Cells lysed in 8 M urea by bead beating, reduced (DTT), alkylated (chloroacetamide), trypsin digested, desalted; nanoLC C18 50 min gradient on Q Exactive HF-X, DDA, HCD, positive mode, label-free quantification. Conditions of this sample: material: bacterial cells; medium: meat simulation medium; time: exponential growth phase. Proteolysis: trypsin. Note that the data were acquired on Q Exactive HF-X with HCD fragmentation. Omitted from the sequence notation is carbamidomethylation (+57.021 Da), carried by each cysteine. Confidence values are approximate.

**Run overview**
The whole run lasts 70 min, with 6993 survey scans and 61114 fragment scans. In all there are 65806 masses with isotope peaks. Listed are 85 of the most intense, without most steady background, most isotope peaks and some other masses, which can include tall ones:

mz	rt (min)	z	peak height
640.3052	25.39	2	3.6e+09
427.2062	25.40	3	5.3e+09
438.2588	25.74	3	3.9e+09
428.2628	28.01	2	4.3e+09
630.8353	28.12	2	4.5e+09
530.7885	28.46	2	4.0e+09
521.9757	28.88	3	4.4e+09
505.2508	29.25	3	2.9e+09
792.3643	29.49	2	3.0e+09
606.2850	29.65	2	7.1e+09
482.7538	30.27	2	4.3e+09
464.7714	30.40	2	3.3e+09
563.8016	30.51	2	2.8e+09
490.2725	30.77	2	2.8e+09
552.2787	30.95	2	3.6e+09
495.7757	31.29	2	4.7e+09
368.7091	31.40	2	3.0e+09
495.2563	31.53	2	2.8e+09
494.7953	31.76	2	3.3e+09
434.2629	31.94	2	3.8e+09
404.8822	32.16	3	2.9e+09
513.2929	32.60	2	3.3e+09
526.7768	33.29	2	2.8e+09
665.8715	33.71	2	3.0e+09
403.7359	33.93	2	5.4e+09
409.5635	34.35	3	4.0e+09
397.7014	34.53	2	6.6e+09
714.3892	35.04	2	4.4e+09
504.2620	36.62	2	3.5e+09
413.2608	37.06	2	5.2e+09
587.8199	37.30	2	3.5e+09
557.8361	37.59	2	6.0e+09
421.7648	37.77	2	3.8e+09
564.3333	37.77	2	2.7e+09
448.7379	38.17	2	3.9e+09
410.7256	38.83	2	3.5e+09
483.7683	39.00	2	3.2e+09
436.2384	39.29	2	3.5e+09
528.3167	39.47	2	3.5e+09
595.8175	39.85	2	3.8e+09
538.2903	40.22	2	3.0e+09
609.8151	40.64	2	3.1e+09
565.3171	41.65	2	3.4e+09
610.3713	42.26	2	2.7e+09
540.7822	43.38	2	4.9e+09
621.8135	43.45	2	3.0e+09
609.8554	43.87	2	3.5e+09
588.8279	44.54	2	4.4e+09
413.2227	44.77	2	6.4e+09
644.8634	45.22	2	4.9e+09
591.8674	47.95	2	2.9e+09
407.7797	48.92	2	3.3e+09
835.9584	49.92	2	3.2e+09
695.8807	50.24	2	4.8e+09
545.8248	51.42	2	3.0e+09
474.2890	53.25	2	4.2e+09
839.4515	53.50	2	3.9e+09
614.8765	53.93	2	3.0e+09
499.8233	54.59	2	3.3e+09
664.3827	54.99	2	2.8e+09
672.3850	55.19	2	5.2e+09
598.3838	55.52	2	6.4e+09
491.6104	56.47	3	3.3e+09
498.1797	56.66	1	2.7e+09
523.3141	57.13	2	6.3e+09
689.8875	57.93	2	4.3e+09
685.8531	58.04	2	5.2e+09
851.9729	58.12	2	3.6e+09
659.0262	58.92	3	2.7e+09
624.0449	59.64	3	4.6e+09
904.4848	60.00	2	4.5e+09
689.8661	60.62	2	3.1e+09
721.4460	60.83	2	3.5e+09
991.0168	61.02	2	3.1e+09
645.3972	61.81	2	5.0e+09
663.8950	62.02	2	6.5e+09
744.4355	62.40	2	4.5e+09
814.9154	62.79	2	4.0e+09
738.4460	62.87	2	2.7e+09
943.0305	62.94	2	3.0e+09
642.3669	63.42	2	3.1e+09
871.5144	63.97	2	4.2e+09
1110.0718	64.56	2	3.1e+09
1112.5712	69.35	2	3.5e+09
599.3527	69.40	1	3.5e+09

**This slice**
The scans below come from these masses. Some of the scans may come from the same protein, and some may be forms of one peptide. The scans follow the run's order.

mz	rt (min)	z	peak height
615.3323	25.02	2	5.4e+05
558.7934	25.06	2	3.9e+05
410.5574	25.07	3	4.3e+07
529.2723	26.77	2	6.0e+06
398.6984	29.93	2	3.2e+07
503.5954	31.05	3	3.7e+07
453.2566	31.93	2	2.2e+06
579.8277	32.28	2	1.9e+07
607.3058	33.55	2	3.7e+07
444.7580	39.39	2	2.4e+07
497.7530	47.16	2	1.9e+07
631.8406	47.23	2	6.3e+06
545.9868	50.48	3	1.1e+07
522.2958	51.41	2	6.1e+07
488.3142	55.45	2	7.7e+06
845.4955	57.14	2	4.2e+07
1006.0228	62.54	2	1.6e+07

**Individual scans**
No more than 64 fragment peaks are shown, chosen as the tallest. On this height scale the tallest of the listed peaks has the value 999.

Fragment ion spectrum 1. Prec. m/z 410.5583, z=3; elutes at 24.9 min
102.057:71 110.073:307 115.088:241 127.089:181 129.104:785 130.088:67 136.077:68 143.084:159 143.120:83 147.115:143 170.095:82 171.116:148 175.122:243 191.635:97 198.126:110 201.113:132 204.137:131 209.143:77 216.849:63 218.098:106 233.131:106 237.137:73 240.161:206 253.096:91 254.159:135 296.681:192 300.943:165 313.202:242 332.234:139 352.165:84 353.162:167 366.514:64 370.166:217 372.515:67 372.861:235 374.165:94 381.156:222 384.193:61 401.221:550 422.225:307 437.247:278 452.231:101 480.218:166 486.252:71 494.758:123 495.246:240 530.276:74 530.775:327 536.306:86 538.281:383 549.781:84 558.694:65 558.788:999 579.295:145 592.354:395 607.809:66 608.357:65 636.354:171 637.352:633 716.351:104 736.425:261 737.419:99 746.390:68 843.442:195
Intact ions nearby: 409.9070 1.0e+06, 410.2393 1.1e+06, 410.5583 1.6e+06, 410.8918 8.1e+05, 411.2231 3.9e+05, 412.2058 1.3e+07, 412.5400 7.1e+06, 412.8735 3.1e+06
Fragment annotation:
immonium E: 102.057
immonium H: 110.073
a2: 143.120
b2: 171.116
y1: 175.122
y3^2: 201.113
int. DHV: 352.165
y10^3: 372.861
int. GADH: 381.156
y3-NH3: 384.193
y3: 401.221
y7^2: 437.247
y8-NH3^2: 486.252
y8^2: 494.758
y9^2: 530.276
y4: 538.281
y10-H2O^2: 549.781
y10^2: 558.788
y5: 637.352
y6: 736.425
Suggested sequence: IGADHVVHPER
Probability: 0.99
Another precursor seems to contribute: GVRPPEPYKGK [z=3] - y1 147.115, y2 204.137, b3 313.202, y3 332.234, y5 592.354, b6 636.354

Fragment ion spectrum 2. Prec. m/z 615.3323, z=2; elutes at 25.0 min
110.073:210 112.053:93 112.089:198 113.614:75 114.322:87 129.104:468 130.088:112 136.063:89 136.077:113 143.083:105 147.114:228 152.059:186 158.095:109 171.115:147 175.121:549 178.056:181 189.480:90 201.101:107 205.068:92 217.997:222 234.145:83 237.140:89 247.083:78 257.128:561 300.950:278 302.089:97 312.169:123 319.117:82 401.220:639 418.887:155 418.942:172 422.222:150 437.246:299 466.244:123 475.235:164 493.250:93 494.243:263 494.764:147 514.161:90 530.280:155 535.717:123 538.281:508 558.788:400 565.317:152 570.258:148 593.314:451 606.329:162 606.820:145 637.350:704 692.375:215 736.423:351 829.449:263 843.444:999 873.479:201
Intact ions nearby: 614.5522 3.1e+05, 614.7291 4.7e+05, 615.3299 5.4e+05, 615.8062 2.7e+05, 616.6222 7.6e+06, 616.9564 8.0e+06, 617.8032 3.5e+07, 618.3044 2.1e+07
Same neutral mass as scan 1, at another charge and at about the same time. The peaks in common include that scan's y3, y4, y5, y6, y7^2, y8^2, y9^2 and y10^2.
Fragment annotation:
immonium H: 110.073
immonium R-NH3: 112.089
y1-NH3: 158.095
b2: 171.115
y1: 175.121
int. HV: 237.140
y3: 401.220
y7^2: 437.246
a5: 466.244
b5: 494.243
y8^2: 494.764
y9^2: 530.280
y4: 538.281
y10^2: 558.788
a6: 565.317
b6: 593.314
precursor-H2O^2: 606.329
precursor-NH3^2: 606.820
y5: 637.350
y6: 736.423
b8: 829.449
y7: 873.479
Suggested sequence: IGADHVVHPER
Probability: 0.99

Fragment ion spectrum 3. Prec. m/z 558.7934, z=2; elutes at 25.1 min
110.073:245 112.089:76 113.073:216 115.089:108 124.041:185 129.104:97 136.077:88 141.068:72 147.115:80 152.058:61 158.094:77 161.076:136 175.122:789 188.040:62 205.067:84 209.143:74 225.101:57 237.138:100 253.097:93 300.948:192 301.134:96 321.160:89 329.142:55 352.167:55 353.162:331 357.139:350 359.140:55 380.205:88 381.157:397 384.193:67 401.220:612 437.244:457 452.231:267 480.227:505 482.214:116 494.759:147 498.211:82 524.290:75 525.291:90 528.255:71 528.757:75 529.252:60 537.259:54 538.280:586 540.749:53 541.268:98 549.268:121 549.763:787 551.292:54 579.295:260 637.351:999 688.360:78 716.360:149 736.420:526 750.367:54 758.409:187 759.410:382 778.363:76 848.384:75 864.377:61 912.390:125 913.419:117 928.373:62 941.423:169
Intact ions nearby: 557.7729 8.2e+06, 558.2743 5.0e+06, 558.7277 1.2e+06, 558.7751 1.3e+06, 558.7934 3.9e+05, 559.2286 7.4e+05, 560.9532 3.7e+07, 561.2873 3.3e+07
Compared with scan 2, the neutral mass is about 113.08 Da lighter. Shared peaks include scan 2's y1, y3, y4, y5, y6, y7^2 and y8^2. Shifted by that mass: that scan's b5 to 381.157 (b4 here), b6 to 480.227 (b5 here), b8 to 716.360 (b7 here).
Fragment annotation:
immonium H: 110.073
immonium R-NH3: 112.089
y1-NH3: 158.094
y1: 175.122
int. HV-CO: 209.143
int. DH-CO: 225.101
int. HV: 237.138
int. DH: 253.097
int. DHV: 352.167
a4: 353.162
b4: 381.157
y3-NH3: 384.193
y3: 401.220
y7^2: 437.244
a5: 452.231
b5: 480.227
y8^2: 494.759
y4: 538.280
b6: 579.295
y5: 637.351
a7: 688.360
b7: 716.360
y6: 736.420
Suggested sequence: GADHVVHPER
Probability: 0.90

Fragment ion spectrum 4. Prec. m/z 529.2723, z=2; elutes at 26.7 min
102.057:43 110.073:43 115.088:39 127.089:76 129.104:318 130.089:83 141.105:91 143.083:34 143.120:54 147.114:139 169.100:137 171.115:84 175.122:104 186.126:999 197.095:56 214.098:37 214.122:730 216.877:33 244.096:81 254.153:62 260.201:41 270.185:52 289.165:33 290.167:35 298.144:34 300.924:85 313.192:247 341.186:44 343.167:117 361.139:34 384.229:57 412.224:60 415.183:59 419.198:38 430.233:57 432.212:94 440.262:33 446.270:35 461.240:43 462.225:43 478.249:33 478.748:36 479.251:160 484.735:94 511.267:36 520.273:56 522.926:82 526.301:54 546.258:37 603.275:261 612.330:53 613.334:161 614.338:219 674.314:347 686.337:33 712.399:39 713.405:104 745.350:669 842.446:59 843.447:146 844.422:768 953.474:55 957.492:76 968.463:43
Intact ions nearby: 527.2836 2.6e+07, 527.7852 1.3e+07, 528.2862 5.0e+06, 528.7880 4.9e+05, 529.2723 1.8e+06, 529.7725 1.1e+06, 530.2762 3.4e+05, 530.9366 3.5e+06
Fragment annotation:
int. AA-CO: 115.088
int. AA: 143.083
int. VA-CO: 143.120
int. VA: 171.115
y1: 175.122
a2: 186.126
b2-NH3: 197.095
b2: 214.122
int. VVA: 270.185
b3: 313.192
b4: 384.229
y3-NH3: 415.183
y3: 432.212
y4: 546.258
y5: 603.275
y6: 674.314
y7: 745.350
y8: 844.422
Suggested sequence: NVVAAGNPCR
Probability: 0.99

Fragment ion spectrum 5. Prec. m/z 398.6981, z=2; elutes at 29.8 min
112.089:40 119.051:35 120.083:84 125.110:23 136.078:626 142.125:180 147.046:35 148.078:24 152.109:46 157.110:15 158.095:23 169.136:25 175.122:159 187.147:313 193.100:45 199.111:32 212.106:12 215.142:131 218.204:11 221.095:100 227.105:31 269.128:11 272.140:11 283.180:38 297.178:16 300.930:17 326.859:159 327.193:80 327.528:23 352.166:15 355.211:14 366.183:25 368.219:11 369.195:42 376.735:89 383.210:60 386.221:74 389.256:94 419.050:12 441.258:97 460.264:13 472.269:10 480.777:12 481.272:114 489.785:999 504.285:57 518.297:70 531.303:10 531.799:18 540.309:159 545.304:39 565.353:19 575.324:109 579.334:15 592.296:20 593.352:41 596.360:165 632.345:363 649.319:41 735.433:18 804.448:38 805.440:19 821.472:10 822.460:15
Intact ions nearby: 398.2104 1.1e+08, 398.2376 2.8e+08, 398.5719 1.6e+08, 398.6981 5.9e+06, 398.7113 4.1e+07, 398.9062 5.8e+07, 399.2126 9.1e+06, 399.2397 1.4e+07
Fragment annotation:
immonium F: 120.083
y1-H2O: 157.110
y1-NH3: 158.095
y1: 175.122
y5: 592.296
y6: 649.319
Suggested sequence: FGGSICR
Probability: 0.90

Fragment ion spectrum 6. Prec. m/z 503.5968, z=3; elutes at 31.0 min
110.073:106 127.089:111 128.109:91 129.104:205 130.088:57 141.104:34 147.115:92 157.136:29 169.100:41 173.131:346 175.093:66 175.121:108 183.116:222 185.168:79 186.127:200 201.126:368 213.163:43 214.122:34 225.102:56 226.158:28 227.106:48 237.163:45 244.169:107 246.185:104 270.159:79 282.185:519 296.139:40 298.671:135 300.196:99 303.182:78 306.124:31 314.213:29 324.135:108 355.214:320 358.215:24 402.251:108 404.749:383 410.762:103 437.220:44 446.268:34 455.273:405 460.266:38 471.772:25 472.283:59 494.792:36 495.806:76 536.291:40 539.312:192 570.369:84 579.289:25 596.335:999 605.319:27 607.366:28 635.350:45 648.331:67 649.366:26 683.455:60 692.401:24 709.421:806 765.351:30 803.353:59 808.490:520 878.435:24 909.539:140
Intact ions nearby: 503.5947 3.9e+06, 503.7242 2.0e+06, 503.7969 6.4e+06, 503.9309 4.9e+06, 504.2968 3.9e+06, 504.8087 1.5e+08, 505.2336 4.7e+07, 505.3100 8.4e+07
Fragment annotation:
immonium H: 110.073
y1-H2O: 129.104
y1-NH3: 130.088
y1: 147.115
a2: 186.127
b2: 214.122
y2: 246.185
y4: 472.283
b6-NH3: 605.319
y5: 635.350
y11^2: 648.331
Suggested sequence: NVSHALHDYPEVK
Probability: 0.90
Another precursor seems to contribute: ADHIVLNPK [z=2] - y2 244.169, b3 324.135, y3 358.215, b4 437.220, b5 536.291, y5 570.369, y6 683.455

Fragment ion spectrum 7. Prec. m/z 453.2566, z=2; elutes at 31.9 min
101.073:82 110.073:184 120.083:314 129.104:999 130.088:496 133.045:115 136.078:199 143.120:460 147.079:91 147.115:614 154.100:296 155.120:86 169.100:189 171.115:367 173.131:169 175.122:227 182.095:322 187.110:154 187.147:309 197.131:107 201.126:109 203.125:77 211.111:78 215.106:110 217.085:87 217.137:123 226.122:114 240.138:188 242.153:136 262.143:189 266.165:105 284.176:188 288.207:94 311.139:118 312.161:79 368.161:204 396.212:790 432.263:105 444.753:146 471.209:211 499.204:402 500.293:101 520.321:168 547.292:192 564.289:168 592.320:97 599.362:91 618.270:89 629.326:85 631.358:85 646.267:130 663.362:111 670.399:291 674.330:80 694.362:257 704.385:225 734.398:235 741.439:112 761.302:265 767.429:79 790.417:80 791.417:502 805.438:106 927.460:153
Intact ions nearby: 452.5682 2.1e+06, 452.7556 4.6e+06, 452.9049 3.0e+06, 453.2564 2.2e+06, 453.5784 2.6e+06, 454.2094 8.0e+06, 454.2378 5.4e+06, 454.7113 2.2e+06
Fragment annotation:
a2: 143.120
b2: 171.115
y1: 175.122
b3: 242.153
y2: 288.207
y4-CH4SO: 500.293
y4: 564.289
y5-CH4SO: 599.362
y5: 663.362
y6-CH4SO: 670.399
y6: 734.398
y7-CH4SO: 741.439
y7: 805.438
Suggested sequence: VAAVEM[Oxidation]IR isolated at M+1
Probability: 0.90

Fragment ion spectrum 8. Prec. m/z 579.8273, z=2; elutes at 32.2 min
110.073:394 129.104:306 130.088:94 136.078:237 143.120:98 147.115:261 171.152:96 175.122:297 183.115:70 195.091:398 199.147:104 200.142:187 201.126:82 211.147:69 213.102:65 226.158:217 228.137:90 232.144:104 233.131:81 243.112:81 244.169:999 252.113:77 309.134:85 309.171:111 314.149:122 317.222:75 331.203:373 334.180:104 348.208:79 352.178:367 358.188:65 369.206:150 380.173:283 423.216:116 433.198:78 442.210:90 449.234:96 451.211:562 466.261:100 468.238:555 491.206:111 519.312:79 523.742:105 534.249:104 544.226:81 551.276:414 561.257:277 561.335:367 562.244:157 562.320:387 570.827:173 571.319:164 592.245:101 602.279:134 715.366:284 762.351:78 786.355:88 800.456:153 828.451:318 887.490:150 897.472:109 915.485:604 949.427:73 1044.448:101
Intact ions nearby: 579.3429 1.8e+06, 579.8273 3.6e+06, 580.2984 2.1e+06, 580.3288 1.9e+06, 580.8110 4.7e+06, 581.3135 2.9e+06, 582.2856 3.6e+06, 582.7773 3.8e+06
Fragment annotation:
y1-H2O: 129.104
y1-NH3: 130.088
y1: 147.115
y2-H2O: 226.158
y2: 244.169
y3: 331.203
b6^2: 358.188
precursor-H2O^2: 570.827
precursor-NH3^2: 571.319
b5: 602.279
b6: 715.366
a7: 800.456
b7: 828.451
a8: 887.490
b8-H2O: 897.472
b8: 915.485
Suggested sequence: RGQEMIISPK
Probability: 0.99

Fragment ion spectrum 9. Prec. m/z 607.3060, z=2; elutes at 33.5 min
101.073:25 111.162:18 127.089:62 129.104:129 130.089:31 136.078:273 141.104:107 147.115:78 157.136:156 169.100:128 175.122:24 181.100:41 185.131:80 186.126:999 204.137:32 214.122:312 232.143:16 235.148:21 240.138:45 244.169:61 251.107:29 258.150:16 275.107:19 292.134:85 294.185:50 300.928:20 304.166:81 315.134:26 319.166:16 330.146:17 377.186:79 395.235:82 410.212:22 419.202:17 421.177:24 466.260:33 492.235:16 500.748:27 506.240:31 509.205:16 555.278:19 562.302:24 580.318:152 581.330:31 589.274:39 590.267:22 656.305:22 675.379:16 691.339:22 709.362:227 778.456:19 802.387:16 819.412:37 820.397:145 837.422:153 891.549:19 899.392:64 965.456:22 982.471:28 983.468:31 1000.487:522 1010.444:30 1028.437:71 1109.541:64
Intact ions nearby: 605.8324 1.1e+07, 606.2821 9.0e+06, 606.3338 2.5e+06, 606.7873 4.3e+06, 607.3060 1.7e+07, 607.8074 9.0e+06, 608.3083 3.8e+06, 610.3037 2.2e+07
Fragment annotation:
immonium Q: 101.073
y1-H2O: 129.104
y1-NH3: 130.089
immonium Y: 136.078
y1: 147.115
a2: 186.126
b2: 214.122
int. YQ: 292.134
y2: 294.185
int. QEG: 315.134
b3: 377.186
y3: 395.235
y7-H2O^2: 410.212
int. YQE: 421.177
y8-NH3^2: 492.235
y8^2: 500.748
y5-H2O: 562.302
y5: 580.318
y6: 709.362
y7-H2O: 819.412
y7-NH3: 820.397
y7: 837.422
y8-H2O: 982.471
y8-NH3: 983.468
y8: 1000.487
Suggested sequence: NVYQEGQTFK
Probability: 0.99

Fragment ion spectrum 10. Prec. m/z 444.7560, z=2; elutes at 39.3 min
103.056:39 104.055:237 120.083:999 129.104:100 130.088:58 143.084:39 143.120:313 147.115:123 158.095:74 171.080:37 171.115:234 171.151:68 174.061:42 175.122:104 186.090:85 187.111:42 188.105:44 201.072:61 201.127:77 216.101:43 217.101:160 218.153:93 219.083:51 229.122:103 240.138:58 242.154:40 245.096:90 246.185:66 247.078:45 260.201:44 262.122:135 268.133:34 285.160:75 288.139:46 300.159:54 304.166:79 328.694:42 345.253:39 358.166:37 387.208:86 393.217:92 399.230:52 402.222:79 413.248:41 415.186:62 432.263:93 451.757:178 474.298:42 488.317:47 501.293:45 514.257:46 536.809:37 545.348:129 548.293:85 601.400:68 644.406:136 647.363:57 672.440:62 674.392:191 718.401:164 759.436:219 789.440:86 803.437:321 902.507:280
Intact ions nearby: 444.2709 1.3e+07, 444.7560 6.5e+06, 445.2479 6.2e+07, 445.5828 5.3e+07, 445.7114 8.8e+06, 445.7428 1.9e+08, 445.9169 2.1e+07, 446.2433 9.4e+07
Fragment annotation:
immonium M: 104.055
a2: 143.120
y1-NH3: 158.095
b2: 171.115
y1: 175.122
b3: 242.154
int. AVE: 300.159
y3-NH3: 402.222
y4: 548.293
y5: 647.363
y6: 718.401
y7: 789.440
Suggested sequence: VAAVEMIR
Probability: 0.90
Another precursor seems to contribute: FNAVVEEIKER [z=3] - b2 262.122, y2 304.166, y3 432.263, y4 545.348, y5 674.392, y6 803.437, y7 902.507

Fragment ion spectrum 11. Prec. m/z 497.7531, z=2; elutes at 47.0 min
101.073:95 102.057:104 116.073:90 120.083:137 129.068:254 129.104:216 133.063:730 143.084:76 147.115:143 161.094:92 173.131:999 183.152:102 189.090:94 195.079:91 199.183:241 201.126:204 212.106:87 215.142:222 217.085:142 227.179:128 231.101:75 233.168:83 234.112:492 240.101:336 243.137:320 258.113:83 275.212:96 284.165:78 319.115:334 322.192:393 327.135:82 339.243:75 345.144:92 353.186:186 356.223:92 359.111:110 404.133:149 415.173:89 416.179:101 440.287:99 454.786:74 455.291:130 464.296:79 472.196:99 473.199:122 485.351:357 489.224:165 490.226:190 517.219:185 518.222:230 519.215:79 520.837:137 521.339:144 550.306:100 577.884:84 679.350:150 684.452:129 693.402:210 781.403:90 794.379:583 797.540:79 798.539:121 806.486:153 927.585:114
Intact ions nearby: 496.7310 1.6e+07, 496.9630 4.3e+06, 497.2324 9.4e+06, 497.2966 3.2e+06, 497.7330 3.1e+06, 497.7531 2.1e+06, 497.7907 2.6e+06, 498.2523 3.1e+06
Fragment annotation:
immonium E: 102.057
immonium F: 120.083
a2: 173.131
b2: 201.126
y2: 322.192
y4: 550.306
y5: 679.350
y6: 794.379
Suggested sequence: SLDELDFR
Probability: 0.98

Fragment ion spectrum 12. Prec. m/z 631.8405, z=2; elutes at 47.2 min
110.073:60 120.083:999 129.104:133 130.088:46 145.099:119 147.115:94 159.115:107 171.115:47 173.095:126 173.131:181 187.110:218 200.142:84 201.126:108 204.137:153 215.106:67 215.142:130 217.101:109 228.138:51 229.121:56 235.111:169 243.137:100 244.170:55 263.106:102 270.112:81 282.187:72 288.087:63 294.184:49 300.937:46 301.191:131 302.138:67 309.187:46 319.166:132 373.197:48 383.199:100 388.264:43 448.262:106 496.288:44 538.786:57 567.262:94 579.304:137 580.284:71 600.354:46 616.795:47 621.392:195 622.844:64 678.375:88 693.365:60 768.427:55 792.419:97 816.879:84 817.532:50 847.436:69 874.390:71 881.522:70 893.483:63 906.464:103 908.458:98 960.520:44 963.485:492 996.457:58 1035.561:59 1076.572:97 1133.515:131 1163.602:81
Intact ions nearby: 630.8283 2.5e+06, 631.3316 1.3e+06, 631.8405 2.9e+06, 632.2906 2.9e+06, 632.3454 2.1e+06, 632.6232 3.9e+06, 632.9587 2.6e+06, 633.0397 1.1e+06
Fragment annotation:
immonium F: 120.083
y1-H2O: 129.104
y1-NH3: 130.088
y1: 147.115
a2: 159.115
int. IG: 171.115
int. SI-CO: 173.131
b2: 187.110
int. SI: 201.126
y2: 244.170
b3-H2O: 282.187
y3: 301.191
y4: 448.262
y10^2: 538.786
y5: 579.304
y6: 678.375
y7: 792.419
y8: 906.464
y9: 963.485
y10: 1076.572
y11: 1163.602
Suggested sequence: VSIGNNVMFGPK
Probability: 0.99

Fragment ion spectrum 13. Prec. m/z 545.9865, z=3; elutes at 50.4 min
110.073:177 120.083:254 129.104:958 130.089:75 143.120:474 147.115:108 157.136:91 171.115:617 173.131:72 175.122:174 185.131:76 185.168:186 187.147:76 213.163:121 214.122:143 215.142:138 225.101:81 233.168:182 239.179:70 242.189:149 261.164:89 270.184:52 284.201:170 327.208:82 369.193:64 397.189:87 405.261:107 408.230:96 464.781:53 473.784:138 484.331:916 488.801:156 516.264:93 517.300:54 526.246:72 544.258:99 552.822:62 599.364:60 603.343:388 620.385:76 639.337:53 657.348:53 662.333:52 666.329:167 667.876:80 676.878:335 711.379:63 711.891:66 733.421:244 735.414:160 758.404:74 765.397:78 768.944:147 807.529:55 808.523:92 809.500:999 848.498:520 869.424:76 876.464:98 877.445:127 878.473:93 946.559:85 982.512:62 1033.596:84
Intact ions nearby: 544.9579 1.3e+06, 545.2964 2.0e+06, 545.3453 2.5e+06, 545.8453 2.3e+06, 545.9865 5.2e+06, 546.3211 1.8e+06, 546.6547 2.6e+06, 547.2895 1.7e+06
Fragment annotation:
immonium H: 110.073
immonium F: 120.083
a2: 143.120
int. AL-CO: 157.136
b2: 171.115
y1: 175.122
int. AL: 185.131
int. IV-CO: 185.168
int. IV: 213.163
int. SH: 225.101
int. LF-CO: 233.168
int. LF: 261.164
b3: 284.201
int. TASH: 397.189
y8-H2O^2: 464.781
y8^2: 473.784
y4: 484.331
y9^2: 517.300
y10^2: 552.822
y5: 599.364
y11^2: 603.343
y12-H2O^2: 667.876
y12^2: 676.878
y13^2: 733.421
y14^2: 768.944
y7: 809.500
y8: 946.559
y9: 1033.596
Suggested sequence: VALFTASHPIDPIVR
Probability: 0.99

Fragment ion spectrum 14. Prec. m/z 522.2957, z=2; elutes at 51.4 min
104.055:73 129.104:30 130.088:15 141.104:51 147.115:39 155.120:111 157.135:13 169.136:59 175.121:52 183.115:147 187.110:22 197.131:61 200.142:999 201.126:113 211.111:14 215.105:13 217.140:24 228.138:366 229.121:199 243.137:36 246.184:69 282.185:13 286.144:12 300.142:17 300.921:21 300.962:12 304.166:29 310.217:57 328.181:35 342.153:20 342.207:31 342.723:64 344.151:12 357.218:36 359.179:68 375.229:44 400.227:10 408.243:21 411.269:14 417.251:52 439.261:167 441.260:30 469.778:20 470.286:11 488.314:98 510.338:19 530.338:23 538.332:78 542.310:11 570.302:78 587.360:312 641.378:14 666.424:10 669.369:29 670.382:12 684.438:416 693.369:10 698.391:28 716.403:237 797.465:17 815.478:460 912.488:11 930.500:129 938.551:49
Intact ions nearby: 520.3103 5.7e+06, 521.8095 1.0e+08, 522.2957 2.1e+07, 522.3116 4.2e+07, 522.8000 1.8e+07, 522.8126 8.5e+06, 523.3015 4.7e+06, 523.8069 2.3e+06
Fragment annotation:
y1: 175.121
a2: 201.126
b2-H2O: 211.111
b2: 229.121
int. VEG: 286.144
y2: 304.166
int. DVE: 344.151
y3-NH3: 400.227
y7^2: 408.243
y3: 417.251
y4: 530.338
y5: 587.360
y6-H2O: 698.391
y6: 716.403
y7-H2O: 797.465
y7: 815.478
y8-H2O: 912.488
y8: 930.500
Suggested sequence: LDVEGLIER
Probability: 0.99

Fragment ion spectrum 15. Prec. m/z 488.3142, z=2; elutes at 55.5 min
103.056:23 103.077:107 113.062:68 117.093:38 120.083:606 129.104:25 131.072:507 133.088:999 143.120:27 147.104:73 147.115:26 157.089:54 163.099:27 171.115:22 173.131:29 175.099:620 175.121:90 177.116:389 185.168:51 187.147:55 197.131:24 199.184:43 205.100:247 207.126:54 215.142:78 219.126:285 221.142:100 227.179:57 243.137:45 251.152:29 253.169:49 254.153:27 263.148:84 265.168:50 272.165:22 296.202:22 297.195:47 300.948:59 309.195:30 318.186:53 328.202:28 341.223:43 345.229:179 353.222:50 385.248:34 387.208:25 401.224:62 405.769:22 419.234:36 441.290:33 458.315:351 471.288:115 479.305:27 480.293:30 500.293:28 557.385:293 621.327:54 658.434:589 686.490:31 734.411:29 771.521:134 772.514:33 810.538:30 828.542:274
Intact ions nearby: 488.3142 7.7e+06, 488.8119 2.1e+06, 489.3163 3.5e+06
Fragment annotation:
immonium F: 120.083
int. GL-CO: 143.120
int. GL: 171.115
y1: 175.121
int. LT-CO: 187.147
int. LT-H2O: 197.131
b2: 205.100
int. LT: 215.142
int. GLT-H2O: 254.153
int. GLT: 272.165
b3: 318.186
y3-NH3: 328.202
y3: 345.229
b4-H2O: 401.224
y8-H2O^2: 405.769
b4: 419.234
y4-NH3: 441.290
y4: 458.315
precursor-H2O^2: 479.305
b5-H2O: 500.293
y5: 557.385
y6: 658.434
y7: 771.521
y8-H2O: 810.538
y8: 828.542
Suggested sequence: FGLTVIGIR
Probability: 0.90

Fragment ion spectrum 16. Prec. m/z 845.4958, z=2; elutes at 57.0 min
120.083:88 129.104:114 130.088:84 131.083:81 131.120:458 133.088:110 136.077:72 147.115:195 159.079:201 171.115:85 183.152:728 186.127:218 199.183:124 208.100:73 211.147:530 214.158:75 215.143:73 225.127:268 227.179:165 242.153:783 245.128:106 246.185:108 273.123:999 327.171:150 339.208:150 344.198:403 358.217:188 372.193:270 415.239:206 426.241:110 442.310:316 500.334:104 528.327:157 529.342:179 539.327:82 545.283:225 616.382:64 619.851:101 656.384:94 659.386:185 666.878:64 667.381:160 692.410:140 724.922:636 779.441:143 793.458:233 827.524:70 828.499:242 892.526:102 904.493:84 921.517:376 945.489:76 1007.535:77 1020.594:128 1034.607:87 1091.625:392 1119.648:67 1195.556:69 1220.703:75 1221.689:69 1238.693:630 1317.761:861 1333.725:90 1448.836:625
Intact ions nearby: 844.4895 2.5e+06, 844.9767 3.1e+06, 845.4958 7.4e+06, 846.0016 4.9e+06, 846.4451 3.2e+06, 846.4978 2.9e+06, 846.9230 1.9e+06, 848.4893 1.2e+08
Fragment annotation:
immonium F: 120.083
y1-H2O: 129.104
y1-NH3: 130.088
immonium Y: 136.077
y1: 147.115
int. GI: 171.115
int. PI-CO: 183.152
int. PI: 211.147
a2: 214.158
b2-NH3: 225.127
b2: 242.153
y2: 246.185
b3: 339.208
int. PIF: 358.217
int. PIFG: 415.239
y4: 442.310
int. PIFGI: 528.327
y5: 529.342
y11^2: 619.851
b6: 656.384
y6: 692.410
y13^2: 724.922
y7: 793.458
y8-NH3: 904.493
y8: 921.517
y9: 1034.607
y10: 1091.625
y11: 1238.693
y13: 1448.836
Suggested sequence: LQPIFGIQTYSPVVK
Probability: 0.99

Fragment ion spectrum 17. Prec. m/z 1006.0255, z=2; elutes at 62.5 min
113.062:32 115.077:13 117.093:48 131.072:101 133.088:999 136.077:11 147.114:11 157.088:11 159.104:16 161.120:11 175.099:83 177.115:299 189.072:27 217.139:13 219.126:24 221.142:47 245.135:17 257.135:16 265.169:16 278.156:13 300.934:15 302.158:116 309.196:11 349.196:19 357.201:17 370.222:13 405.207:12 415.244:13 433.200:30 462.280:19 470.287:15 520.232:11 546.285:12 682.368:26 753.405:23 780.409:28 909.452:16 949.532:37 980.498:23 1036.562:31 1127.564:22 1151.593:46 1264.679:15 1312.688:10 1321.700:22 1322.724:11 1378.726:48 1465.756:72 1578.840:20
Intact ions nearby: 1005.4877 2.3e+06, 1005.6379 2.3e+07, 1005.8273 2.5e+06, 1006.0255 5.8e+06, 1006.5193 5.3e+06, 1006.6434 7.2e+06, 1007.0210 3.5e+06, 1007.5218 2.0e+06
Fragment annotation:
immonium Y: 136.077
y1: 147.114
b2: 189.072
y2: 278.156
b3: 302.158
y3: 349.196
a4: 405.207
b4: 433.200
y4: 462.280
b5: 546.285
y6: 682.368
y7: 753.405
y9: 949.532
y10: 1036.562
y11: 1151.593
y12: 1264.679
y13: 1321.700
y14: 1378.726
y15: 1465.756
y16: 1578.840
Suggested sequence: GMLMLSGGIDSPVAGYLAMK
Probability: 0.99

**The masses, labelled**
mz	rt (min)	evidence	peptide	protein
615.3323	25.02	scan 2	IGADHVVHPER	TrkA family potassium uptake protein (A0A2R8A1I4)
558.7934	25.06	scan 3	GADHVVHPER	TrkA family potassium uptake protein (A0A2R8A1I4)
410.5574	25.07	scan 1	IGADHVVHPER	TrkA family potassium uptake protein (A0A2R8A1I4)
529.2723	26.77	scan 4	NVVAAGNPCR	Acetyltransferase (A0AAW8R914)
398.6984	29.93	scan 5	FGGSICR	TrkA family potassium uptake protein (A0A2R8A1I4)
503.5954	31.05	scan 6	NVSHALHDYPEVK	thiI
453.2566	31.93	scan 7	VAAVEM[Oxidation]IR isolated at M+1	thiI
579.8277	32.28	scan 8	RGQEMIISPK	TrkA family potassium uptake protein (A0A2R8A1I4)
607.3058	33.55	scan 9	NVYQEGQTFK	thiI
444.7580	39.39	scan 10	VAAVEMIR	thiI
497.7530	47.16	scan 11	SLDELDFR	TrkA family potassium uptake protein (A0A2R8A1I4)
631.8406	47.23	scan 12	VSIGNNVMFGPK	Acetyltransferase (A0AAW8R914)
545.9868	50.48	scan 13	VALFTASHPIDPIVR	Acetyltransferase (A0AAW8R914)
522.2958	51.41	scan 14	LDVEGLIER	thiI
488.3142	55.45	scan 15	FGLTVIGIR	TrkA family potassium uptake protein (A0A2R8A1I4)
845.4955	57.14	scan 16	LQPIFGIQTYSPVVK	thiI
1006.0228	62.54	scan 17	GMLMLSGGIDSPVAGYLAMK	thiI

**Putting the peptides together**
- Scans 1, 2, 3, 5, 8, 11 and 15: 6 peptides of TrkA family potassium uptake protein (CKN69_11330, A0A2R8A1I4). These scans cover residues 13-19, 112-122, 163-170 and 173-191 of its 219 residues.
- Scans 4, 12 and 13: 3 peptides of Acetyltransferase (MX635_07120, A0AAW8R914). These scans cover residues 95-121 and 170-179 of its 211 residues.
- Scans 6, 7, 9, 10, 14, 16 and 17: 6 peptides of Probable tRNA sulfurtransferase (thiI, A0A7Z8CWH5). These scans cover residues 30-42, 66-80, 90-107, 180-199 and 369-377 of its 405 residues.